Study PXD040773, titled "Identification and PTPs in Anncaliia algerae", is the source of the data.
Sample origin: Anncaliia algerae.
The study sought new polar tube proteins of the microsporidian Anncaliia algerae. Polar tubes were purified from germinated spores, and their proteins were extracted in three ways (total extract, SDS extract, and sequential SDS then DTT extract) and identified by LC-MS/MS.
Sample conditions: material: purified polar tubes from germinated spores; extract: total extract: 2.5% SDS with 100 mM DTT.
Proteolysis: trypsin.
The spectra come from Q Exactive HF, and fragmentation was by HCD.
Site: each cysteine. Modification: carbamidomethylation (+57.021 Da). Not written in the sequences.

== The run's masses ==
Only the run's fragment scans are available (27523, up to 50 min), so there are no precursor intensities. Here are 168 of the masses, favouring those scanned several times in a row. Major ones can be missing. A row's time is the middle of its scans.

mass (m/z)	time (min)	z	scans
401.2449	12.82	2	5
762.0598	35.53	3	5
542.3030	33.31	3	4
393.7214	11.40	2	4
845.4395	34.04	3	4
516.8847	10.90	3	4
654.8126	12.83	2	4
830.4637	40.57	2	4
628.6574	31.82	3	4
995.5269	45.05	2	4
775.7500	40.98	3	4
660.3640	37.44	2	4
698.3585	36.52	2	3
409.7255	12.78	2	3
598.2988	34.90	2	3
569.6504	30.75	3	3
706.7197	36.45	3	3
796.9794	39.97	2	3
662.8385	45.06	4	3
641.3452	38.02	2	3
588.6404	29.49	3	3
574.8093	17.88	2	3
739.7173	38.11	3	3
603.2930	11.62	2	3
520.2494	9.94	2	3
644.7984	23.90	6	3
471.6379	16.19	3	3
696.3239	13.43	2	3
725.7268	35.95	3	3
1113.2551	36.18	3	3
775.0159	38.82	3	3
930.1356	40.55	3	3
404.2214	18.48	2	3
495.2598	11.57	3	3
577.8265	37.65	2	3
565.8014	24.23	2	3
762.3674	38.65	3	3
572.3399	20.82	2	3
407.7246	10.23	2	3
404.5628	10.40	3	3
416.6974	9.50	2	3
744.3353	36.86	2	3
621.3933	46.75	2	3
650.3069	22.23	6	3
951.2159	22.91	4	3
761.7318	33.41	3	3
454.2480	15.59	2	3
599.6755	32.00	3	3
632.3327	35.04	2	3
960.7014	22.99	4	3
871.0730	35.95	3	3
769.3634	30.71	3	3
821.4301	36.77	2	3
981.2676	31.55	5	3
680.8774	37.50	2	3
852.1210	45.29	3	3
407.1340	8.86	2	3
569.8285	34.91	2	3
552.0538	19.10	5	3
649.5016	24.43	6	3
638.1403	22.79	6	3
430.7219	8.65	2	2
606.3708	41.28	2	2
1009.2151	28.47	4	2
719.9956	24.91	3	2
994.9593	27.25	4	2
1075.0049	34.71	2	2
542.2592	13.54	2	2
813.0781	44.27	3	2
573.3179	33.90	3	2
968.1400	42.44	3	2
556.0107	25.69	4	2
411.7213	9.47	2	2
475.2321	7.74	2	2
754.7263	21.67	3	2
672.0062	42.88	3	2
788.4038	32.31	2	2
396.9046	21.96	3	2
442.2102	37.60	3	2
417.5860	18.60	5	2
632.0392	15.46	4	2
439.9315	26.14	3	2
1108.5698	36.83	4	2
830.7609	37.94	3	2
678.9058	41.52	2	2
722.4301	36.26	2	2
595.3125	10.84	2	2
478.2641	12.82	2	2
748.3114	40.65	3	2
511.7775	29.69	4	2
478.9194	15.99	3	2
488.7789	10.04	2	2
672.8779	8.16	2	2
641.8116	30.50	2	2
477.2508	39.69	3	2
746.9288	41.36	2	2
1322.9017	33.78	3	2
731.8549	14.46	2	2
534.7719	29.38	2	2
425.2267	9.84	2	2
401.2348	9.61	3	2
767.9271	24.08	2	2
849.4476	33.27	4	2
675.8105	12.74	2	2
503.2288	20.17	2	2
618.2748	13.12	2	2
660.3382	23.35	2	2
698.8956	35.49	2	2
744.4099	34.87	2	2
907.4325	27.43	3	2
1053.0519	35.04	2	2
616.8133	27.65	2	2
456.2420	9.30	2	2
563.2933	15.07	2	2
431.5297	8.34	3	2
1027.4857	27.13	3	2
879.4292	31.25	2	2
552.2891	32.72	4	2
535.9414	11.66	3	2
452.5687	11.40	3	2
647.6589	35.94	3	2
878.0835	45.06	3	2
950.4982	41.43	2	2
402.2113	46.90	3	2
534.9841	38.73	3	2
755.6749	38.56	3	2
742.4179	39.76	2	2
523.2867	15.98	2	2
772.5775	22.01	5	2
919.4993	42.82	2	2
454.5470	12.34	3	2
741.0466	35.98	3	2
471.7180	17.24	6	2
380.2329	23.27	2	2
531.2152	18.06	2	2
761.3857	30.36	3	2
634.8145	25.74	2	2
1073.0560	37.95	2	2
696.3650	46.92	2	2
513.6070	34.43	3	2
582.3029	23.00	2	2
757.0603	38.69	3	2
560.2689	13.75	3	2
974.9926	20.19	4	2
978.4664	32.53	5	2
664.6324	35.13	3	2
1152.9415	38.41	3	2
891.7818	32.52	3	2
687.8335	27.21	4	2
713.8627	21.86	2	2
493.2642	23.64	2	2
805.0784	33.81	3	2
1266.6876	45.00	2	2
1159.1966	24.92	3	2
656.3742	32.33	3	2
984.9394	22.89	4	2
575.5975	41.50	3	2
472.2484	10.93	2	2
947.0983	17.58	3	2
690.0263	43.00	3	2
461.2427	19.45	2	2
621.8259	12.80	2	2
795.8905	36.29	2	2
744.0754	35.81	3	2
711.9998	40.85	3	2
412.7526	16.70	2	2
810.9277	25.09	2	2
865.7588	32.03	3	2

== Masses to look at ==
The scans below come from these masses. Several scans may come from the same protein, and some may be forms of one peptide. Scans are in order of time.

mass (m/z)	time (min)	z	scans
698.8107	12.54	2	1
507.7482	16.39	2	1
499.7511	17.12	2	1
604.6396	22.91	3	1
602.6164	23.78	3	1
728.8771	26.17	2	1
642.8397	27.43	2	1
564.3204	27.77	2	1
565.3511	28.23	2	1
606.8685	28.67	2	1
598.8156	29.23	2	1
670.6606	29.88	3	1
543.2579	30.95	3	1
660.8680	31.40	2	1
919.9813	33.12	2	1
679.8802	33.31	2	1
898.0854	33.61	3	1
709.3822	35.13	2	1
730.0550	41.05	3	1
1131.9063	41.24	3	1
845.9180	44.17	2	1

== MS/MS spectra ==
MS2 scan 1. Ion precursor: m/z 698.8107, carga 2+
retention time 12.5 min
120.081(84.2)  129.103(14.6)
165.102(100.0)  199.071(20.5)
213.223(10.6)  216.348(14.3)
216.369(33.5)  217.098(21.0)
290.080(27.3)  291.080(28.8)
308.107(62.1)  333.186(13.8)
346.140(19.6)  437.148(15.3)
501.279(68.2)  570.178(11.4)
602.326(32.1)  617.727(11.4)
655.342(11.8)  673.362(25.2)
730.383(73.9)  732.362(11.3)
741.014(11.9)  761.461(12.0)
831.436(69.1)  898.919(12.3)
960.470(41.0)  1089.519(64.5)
Marked peaks:
- y3 +TGR, 333.19
- y5 +PA, 501.28
- y6 +T, 602.33
- y7 +A, 673.36
- y8 +G, 730.38
- y9 +T, 831.44
- y10 +E, 960.47
- y11 +E, 1089.52
- b2 +FC, 308.11
- b3 +E, 437.15
- y7-H2O, 655.34
- int CE, 290.08
- Imm-F, 120.08
Ranking:
1. FCEETGATPATGR (prob. 0.99)

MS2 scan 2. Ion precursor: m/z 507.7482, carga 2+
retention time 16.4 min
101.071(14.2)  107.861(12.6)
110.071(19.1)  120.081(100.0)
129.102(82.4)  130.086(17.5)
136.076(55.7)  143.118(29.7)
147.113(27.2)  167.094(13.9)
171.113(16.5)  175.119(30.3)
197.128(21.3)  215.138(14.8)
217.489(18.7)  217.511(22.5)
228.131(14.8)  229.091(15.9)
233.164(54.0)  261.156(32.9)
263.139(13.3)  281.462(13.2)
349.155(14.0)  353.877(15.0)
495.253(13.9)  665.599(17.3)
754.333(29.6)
Marked peaks:
- y1 +K, 147.11
- y4 +YAN, 495.25
- b2 +LF, 261.16
- b7, 754.33
- y1-H2O, 129.10
- y1-NH3, 130.09
- a2, 233.16
- Imm-F, 120.08
- Imm-Y, 136.08
Ranking:
1. LFSGDYANK (prob. 0.98)

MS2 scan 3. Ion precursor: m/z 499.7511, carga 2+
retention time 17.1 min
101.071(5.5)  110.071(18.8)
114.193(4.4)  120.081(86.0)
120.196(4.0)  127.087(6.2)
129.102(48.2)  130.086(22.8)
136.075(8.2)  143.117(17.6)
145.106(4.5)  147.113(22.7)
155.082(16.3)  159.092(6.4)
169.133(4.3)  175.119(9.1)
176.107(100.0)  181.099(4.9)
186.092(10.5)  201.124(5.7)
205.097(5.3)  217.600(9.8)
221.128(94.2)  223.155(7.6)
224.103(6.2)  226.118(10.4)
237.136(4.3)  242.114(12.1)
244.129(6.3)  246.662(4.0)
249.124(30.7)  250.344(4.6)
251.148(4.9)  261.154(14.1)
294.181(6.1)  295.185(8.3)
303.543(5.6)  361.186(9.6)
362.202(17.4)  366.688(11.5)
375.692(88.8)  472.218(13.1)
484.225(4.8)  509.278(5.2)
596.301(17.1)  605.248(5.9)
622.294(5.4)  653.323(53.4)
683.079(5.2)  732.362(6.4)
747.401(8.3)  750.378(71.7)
Marked peaks:
- y1 +K, 147.11
- y2 +N, 261.15
- y3 +T, 362.20
- y4 +F, 509.28
- y5 +S, 596.30
- y6 +G, 653.32
- y7 +P, 750.38
- y7++, 375.69
- b2 +FT, 249.12
- y1-H2O, 129.10
- y1-NH3, 130.09
- y2-NH3, 244.13
- y7-H2O, 732.36
- y7-H2O++, 366.69
- b5-H2O, 472.22
- a2, 221.13
- int PG-CO, 127.09
- int PG, 155.08
- int PGS-H2O, 224.10
- int PGS, 242.11
- Imm-F, 120.08
Ranking:
1. FTPGSFTNK (prob. 0.99)

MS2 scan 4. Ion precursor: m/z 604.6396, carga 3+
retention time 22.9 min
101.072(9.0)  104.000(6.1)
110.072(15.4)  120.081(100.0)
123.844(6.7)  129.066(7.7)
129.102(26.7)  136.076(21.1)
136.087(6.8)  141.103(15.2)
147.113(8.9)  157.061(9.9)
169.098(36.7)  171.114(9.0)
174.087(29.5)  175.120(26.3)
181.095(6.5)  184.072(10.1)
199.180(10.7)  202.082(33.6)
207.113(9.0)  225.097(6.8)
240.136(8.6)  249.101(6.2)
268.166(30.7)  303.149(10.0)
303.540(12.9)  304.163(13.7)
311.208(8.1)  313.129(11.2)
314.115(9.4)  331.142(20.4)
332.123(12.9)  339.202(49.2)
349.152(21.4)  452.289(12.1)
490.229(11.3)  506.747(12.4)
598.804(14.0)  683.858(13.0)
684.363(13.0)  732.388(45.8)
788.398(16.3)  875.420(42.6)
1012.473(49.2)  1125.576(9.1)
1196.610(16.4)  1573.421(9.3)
Marked peaks:
- y1 +R, 175.12
- y2 +E, 304.16
- y4 +GE, 490.23
- y7 +GLQ, 788.40
- y8 +S, 875.42
- y9 +H, 1012.47
- y9++, 506.75
- y10 +I, 1125.58
- y11 +A, 1196.61
- y11++, 598.80
- y13++ +AV, 683.86
- y14++ +P, 732.39
- b2 +NS, 202.08
- b3 +F, 349.15
- b2-H2O, 184.07
- b3-H2O, 331.14
- b3-NH3, 332.12
- a2, 174.09
- int PA-CO, 141.10
- int PA, 169.10
- int AV, 171.11
- int HS, 225.10
- int PAV, 268.17
- int PAVA, 339.20
- int PAVAI, 452.29
- Imm-Q, 101.07
- Imm-H, 110.07
- Imm-F, 120.08
- y13++ M+1, 684.36
Ranking:
1. NSFPAVAIHSGLQGEER (prob. 0.99)

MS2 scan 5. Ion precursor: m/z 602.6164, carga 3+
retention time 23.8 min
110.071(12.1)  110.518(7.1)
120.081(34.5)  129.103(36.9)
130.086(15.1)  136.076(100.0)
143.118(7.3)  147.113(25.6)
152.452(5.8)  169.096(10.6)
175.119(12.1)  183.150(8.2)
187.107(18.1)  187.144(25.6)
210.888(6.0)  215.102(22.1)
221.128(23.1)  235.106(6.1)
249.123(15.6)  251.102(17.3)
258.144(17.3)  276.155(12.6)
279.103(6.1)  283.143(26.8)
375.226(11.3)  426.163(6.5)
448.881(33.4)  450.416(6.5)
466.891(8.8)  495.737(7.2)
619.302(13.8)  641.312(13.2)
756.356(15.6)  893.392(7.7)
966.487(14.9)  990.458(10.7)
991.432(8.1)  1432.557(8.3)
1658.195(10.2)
Marked peaks:
- y1 +K, 147.11
- y2 +E, 276.16
- y3 +V, 375.23
- y5 +ED, 619.30
- y6 +H, 756.36
- y8 +PI, 966.49
- y12++, 641.31
- b2 +VD, 215.10
- y1-H2O, 129.10
- y1-NH3, 130.09
- y2-H2O, 258.14
- a2, 187.11
- int FS, 235.11
- Imm-H, 110.07
- Imm-F, 120.08
- Imm-Y, 136.08
Ranking:
1. VDYFSGGNPIHEDVEK (prob. 0.99)

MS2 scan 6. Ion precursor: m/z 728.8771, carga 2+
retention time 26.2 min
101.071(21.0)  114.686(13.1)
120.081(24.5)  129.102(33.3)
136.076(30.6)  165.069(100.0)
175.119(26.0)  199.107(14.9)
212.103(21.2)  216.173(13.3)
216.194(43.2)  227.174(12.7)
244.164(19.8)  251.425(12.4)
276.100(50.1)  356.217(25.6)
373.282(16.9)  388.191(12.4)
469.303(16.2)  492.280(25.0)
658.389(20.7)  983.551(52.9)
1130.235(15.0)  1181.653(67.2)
Marked peaks:
- y1 +R, 175.12
- y5, 658.39
- y8 +PID, 983.55
- y8++, 492.28
- y10 +PT, 1181.65
- b2 +M(ox)Q, 276.10
- b2-CH4SO, 212.10
- Imm-Q, 101.07
Ranking:
1. M(ox)QPTPIDLQLER (prob. 0.90)

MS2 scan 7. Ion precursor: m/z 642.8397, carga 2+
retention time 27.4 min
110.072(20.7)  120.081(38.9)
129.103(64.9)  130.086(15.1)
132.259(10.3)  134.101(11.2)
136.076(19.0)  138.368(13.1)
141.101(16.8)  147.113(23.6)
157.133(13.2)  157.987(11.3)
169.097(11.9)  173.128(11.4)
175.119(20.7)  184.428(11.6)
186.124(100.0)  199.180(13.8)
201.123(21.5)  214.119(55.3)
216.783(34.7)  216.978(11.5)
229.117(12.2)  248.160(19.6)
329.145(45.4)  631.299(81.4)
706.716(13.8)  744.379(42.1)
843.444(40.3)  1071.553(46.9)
Marked peaks:
- y1 +R, 175.12
- y5, 631.30
- y6 +I, 744.38
- y7 +V, 843.44
- y9 +DI, 1071.55
- b2 +NV, 214.12
- b3 +D, 329.15
- a2, 186.12
- int DI-CO, 201.12
- int DI, 229.12
Ranking:
1. NVDIVIPMNNR (prob. 0.99)

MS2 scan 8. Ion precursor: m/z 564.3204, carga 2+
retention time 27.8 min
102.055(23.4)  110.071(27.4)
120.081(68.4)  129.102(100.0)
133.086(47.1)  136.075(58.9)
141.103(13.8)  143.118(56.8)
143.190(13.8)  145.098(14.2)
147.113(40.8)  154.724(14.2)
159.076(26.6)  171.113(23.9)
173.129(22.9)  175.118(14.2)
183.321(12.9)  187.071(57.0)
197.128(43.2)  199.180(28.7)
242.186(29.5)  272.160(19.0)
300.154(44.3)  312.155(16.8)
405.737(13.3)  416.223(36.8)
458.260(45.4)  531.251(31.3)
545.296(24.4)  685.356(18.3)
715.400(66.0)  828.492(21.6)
Marked peaks:
- y1 +K, 147.11
- y4 +PVD, 458.26
- y5 +S, 545.30
- y7 +GL, 715.40
- y8 +L, 828.49
- b2 +GE, 187.07
- b3 +L, 300.15
- y1-H2O, 129.10
- y8-H2O++, 405.74
- a2, 159.08
- a3, 272.16
- int PVD, 312.16
- Imm-E, 102.06
Ranking:
1. GELLGLSPVDK (prob. 0.99)

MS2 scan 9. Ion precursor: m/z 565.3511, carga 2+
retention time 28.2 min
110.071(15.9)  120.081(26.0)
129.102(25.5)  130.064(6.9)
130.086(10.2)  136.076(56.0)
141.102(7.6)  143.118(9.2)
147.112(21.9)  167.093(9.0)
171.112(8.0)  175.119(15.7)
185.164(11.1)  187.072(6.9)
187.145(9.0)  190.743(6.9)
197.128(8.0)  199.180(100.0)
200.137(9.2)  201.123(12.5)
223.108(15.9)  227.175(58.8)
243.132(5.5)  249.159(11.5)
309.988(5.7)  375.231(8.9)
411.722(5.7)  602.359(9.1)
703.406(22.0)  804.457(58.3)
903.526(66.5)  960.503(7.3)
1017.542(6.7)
Marked peaks:
- y1 +R, 175.12
- y3 +LS, 375.23
- y5 +NL, 602.36
- y6 +T, 703.41
- y7 +T, 804.46
- y8 +V, 903.53
- b2 +IL, 227.18
- a2, 199.18
- int VT, 201.12
Ranking:
1. ILVTTNLLSR (prob. 0.98)

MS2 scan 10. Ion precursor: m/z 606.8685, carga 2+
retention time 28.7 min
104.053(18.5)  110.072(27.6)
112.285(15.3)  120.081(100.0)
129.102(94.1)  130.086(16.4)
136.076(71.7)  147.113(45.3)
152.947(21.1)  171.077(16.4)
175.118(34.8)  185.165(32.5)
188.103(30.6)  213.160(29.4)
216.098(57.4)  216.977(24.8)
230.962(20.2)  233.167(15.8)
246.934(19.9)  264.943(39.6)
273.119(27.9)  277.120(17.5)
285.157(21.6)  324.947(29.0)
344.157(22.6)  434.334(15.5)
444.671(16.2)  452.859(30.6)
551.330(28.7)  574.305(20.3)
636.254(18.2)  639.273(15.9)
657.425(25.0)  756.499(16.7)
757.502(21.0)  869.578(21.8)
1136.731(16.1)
Marked peaks:
- y1 +K, 147.11
- y7, 657.43
- y8 +V, 756.50
- y9 +I, 869.58
- b2 +NT, 216.10
- b3 +G, 273.12
- b4 +A, 344.16
- y1-H2O, 129.10
- y1-NH3, 130.09
- a2, 188.10
- int LGGG, 285.16
Ranking:
1. NTGAIVLGGGLIK (prob. 0.95)

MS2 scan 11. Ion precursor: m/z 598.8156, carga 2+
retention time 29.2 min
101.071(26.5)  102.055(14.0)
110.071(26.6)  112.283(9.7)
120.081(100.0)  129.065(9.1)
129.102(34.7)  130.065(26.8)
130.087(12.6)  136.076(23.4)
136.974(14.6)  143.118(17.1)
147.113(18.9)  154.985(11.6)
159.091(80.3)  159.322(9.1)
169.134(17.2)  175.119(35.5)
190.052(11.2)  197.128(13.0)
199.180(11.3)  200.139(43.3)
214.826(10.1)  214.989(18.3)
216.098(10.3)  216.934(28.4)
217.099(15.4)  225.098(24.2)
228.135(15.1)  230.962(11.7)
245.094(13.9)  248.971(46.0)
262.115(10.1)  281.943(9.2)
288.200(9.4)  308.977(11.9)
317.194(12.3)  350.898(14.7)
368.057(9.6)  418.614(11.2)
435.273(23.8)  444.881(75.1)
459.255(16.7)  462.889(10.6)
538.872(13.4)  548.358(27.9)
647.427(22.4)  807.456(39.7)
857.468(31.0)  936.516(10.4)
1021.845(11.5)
Marked peaks:
- y1 +R, 175.12
- y2 +L, 288.20
- y3 +F, 435.27
- y4 +I, 548.36
- y5 +V, 647.43
- y6 +C, 807.46
- b2 +FN, 262.12
- b2-NH3, 245.09
- Imm-Q, 101.07
- Imm-F, 120.08
Ranking:
1. FNQCVIFLR (prob. 0.99)

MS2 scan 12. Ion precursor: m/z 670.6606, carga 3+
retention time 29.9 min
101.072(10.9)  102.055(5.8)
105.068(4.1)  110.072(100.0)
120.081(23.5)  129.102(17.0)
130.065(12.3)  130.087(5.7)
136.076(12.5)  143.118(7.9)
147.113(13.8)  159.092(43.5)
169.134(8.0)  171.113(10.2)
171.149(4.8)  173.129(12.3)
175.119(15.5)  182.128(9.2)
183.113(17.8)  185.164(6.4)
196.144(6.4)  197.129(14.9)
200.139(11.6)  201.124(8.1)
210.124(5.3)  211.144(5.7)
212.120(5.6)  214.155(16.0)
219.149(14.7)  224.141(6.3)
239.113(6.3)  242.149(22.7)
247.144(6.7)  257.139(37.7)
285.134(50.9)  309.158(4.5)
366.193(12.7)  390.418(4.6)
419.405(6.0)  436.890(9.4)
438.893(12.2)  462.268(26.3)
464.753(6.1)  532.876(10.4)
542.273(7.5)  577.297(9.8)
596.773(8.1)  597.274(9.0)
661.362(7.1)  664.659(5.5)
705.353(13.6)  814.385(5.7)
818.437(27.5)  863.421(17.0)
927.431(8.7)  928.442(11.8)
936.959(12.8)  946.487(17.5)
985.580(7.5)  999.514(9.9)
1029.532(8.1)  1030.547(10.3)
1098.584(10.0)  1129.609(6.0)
Marked peaks:
- y1 +R, 175.12
- y4 +LSS, 462.27
- y5 +D, 577.30
- y6 +Q, 705.35
- y7 +L, 818.44
- y8 +Q, 946.49
- y15++, 863.42
- y16++ +F, 936.96
- b2 +HF, 285.13
- b8, 927.43
- b10++ +HQ, 596.77
- y16-NH3++, 928.44
- b3-H2O, 366.19
- a2, 257.14
- precursor-H2O+++, 664.66
- int LS-CO, 173.13
- int LS-H2O, 183.11
- int LS, 201.12
- int QL-CO, 214.16
- int FV-CO, 219.15
- int QL, 242.15
- int FV, 247.14
- Imm-Q, 101.07
- Imm-E, 102.06
- Imm-H, 110.07
- Imm-F, 120.08
- b10++ M+1, 597.27
Ranking:
1. HFVLDEADHQLQDLSSR (prob. 0.99)

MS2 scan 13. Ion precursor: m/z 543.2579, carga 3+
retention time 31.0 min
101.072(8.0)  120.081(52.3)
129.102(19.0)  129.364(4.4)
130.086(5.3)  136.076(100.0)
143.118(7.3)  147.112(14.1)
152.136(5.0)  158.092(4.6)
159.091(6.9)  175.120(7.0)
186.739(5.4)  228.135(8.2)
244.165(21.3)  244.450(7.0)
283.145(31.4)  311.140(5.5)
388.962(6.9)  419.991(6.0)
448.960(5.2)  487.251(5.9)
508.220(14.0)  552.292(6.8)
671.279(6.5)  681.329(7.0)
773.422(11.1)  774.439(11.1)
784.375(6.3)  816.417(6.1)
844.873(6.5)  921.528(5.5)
Marked peaks:
- y1 +K, 147.11
- y4 +SCN, 508.22
- y5 +Y, 671.28
- y6 +L, 784.38
- b5, 552.29
- b6 +E, 681.33
- y1-H2O, 129.10
- y1-NH3, 130.09
- int PLFE, 487.25
- Imm-F, 120.08
- Imm-Y, 136.08
Ranking:
1. GHPLFEYLYSCNK (prob. 0.95)

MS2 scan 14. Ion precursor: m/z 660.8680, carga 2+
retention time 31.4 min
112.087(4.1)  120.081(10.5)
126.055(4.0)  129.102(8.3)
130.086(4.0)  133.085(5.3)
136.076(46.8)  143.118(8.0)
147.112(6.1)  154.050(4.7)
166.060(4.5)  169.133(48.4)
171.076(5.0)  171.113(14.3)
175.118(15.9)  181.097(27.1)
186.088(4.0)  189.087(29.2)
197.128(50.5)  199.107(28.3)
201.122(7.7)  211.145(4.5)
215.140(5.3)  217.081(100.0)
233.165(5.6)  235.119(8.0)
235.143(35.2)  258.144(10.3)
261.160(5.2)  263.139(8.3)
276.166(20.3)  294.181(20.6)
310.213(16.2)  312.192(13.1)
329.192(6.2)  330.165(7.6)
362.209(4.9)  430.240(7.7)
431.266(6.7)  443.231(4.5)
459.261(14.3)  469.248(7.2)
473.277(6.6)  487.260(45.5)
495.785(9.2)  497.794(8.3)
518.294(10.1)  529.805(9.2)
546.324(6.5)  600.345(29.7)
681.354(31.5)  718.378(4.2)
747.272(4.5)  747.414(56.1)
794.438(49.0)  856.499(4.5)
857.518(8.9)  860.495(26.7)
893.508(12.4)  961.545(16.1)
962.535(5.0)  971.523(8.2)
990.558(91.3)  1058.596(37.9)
Marked peaks:
- y1 +R, 175.12
- y3 +PG, 329.19
- y4 +T, 430.24
- y5 +G, 487.26
- y6 +I, 600.35
- y7 +F, 747.41
- y8 +I, 860.50
- y9 +T, 961.55
- y10 +P, 1058.60
- y10++, 529.81
- b2 +VY, 263.14
- y5-H2O, 469.25
- b4-H2O, 443.23
- a2, 235.14
- int PTI-H2O, 294.18
- int PTI, 312.19
- int TIF, 362.21
- int IFIG, 431.27
- int PTIF, 459.26
- Imm-R-NH3, 112.09
- Imm-F, 120.08
- Imm-Y, 136.08
Ranking:
1. VYPTIFIGTPGR (prob. 0.99)

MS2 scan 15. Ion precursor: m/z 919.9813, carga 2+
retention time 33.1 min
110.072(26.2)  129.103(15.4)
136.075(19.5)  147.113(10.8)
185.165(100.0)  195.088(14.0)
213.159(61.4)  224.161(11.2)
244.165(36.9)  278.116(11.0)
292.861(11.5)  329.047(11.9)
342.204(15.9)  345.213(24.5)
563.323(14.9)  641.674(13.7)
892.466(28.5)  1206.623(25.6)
Marked peaks:
- y1 +K, 147.11
- y2 +P, 244.17
- y3 +T, 345.21
- y5 +AF, 563.32
- y8 +ESL, 892.47
- y11 +NTV, 1206.62
- b2 +LV, 213.16
- b3 +E, 342.20
- y1-H2O, 129.10
- a2, 185.17
- int YN, 278.12
- Imm-Y, 136.08
Ranking:
1. LVEAGYNTVESLAFTPK (prob. 0.99)

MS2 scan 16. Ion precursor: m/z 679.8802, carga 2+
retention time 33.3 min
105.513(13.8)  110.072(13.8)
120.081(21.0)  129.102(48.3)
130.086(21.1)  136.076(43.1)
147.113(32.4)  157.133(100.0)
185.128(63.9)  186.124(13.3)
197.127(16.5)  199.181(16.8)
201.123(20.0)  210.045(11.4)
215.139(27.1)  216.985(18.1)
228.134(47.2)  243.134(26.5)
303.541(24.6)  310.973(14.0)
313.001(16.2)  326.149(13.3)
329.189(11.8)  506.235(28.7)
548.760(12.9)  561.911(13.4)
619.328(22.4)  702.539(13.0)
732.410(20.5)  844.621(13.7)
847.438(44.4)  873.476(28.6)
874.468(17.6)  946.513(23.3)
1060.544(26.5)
Marked peaks:
- y1 +K, 147.11
- y4 +CQA, 506.24
- y5 +L, 619.33
- y6 +I, 732.41
- y7 +D, 847.44
- y8 +V, 946.51
- y9 +N, 1060.54
- b2 +AI, 185.13
- y1-H2O, 129.10
- y1-NH3, 130.09
- y2-NH3, 201.12
- a2, 157.13
- int LN, 228.13
Ranking:
1. AILNVDILCQAK at M+1 (prob. 0.99)

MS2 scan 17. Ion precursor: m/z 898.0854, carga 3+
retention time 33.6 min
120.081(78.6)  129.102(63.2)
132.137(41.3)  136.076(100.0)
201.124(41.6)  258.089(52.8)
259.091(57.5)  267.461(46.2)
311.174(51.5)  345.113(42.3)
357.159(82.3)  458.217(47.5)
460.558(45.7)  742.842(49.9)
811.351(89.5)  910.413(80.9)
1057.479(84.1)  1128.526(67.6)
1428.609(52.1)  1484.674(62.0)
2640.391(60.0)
Marked peaks:
- y7, 811.35
- y8 +V, 910.41
- y9 +F, 1057.48
- y10 +A, 1128.53
- y13 +PCV, 1484.67
- y13++, 742.84
- b4, 458.22
- y1-H2O, 129.10
- b3-H2O, 311.17
- int TV, 201.12
- int PC, 258.09
- int EE, 259.09
- Imm-F, 120.08
- Imm-Y, 136.08
Ranking:
1. QTVEEAAYVNTPCVAFVNSDNSFK at M+2 (prob. 0.90)

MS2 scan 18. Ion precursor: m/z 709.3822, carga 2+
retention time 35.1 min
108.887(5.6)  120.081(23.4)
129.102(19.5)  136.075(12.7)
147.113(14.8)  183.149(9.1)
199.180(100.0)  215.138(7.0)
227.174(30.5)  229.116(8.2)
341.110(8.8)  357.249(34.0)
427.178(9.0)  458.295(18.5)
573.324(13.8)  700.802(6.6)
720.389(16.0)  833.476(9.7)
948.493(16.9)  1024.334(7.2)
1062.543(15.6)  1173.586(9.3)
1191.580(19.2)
Marked peaks:
- y1 +K, 147.11
- y3 +PL, 357.25
- y4 +T, 458.30
- y5 +D, 573.32
- y6 +F, 720.39
- y7 +L, 833.48
- y8 +D, 948.49
- y9 +N, 1062.54
- y10 +E, 1191.58
- b2 +LI, 227.17
- y1-H2O, 129.10
- y10-H2O, 1173.59
- a2, 199.18
- int DL, 229.12
- Imm-F, 120.08
Ranking:
1. LIENDLFDTPLK (prob. 0.99)

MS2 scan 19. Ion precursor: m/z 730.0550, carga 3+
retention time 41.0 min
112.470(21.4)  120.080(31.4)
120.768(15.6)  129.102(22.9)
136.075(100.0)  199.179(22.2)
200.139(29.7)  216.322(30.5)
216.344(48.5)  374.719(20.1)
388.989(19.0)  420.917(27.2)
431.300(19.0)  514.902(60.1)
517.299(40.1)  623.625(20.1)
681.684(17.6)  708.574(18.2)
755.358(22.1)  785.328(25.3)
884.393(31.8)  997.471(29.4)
Marked peaks:
- y7, 785.33
- y8 +V, 884.39
- y9 +I, 997.47
- b7, 755.36
- y1-H2O, 129.10
- a2, 200.14
- Imm-Y, 136.08
Ranking:
1. NIQGVNEPLLIIVSDSYADK (prob. 0.60)

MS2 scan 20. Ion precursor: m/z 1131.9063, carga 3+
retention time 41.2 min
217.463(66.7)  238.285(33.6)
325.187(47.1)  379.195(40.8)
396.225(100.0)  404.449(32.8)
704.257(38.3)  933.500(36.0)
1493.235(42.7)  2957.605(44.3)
Marked peaks:
- b3 +NPL, 325.19
- b4 +A, 396.23
- b4-NH3, 379.20
Ranking:
1. NPLAIPDEYVQAIILCNAHLAAQTCSVHFK (prob. 0.60)

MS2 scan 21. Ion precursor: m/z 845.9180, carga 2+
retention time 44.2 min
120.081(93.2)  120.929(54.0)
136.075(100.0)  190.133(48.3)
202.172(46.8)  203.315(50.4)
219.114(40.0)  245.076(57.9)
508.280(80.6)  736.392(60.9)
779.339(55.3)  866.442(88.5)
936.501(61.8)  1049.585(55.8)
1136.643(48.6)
Marked peaks:
- y4, 508.28
- y6 +LD, 736.39
- y8 +TV, 936.50
- y9 +L, 1049.59
- y10 +S, 1136.64
- b2 +ED, 245.08
- Imm-F, 120.08
- Imm-Y, 136.08
Ranking:
1. EDFYSLTVLDIYGR (prob. 0.90)

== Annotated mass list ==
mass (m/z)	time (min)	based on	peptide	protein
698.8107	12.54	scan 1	FCEETGATPATGR	Small ribosomal subunit protein uS2 (A0A059F1D3)
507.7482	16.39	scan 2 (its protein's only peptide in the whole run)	LFSGDYANK	Uncharacterized protein (A0A059F3Z8) (rests on one peptide)
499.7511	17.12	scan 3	FTPGSFTNK	Small ribosomal subunit protein uS2 (A0A059F1D3)
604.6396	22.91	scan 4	NSFPAVAIHSGLQGEER	RNA helicase (A0A059F1M6)
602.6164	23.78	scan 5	VDYFSGGNPIHEDVEK	RNA helicase (A0A059F1M6)
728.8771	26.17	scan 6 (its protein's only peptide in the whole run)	M(ox)QPTPIDLQLER	Coatomer subunit delta (A0A059F3C4) (rests on one peptide)
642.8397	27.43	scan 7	NVDIVIPMNNR	Small ribosomal subunit protein uS2 (A0A059F1D3)
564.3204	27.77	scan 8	GELLGLSPVDK	COPA/B TPR domain-containing protein (A0A059EX45)
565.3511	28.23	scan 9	ILVTTNLLSR	RNA helicase (A0A059F1M6)
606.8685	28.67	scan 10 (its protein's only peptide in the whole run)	NTGAIVLGGGLIK	deoxyhypusine synthase (A0A059F4J2) (rests on one peptide)
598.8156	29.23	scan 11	FNQCVIFLR	RNA helicase (A0A059F1M6)
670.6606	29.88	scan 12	HFVLDEADHQLQDLSSR	RNA helicase (A0A059F1M6)
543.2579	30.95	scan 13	GHPLFEYLYSCNK	Uncharacterized protein (A0A059F2Q4)
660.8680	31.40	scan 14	VYPTIFIGTPGR	RNA helicase (A0A059F1M6)
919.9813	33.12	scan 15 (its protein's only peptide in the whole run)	LVEAGYNTVESLAFTPK	DNA repair protein RAD51 homolog (A0A059EWQ1) (rests on one peptide)
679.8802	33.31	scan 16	AILNVDILCQAK at M+1	RNA helicase (A0A059F1M6)
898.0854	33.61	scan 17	QTVEEAAYVNTPCVAFVNSDNSFK at M+2	Small ribosomal subunit protein uS2 (A0A059F1D3)
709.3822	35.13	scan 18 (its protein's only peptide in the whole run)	LIENDLFDTPLK	Peptidase M1 membrane alanine aminopeptidase domain-containing protein (A0A059F297) (rests on one peptide)
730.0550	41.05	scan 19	NIQGVNEPLLIIVSDSYADK (uncertain)	Small ribosomal subunit protein uS2 (A0A059F1D3), if the peptide is right
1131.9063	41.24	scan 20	NPLAIPDEYVQAIILCNAHLAAQTCSVHFK (uncertain)	Small ribosomal subunit protein uS2 (A0A059F1D3), if the peptide is right
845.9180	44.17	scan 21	EDFYSLTVLDIYGR	Uncharacterized protein (A0A059F2Q4)

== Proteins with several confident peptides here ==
- Scans 1, 3, 7 and 17: 4 peptides of Small ribosomal subunit protein uS2 (H312_01630, A0A059F1D3). These scans cover residues 89-110 and 131-165 of its 244 residues. Scans 19 and 20 may belong here too.
- Scans 4, 5, 9, 11, 12, 14 and 16: 7 peptides of RNA helicase (H312_01714, A0A059F1M6). These scans cover residues 58-69, 124-139, 142-153, 170-186, 263-271, 286-302 and 316-325 of its 393 residues.
- Scans 13 and 21: 2 peptides of Uncharacterized protein (H312_01318, A0A059F2Q4). These scans cover residues 5-18 and 104-116 of its 178 residues.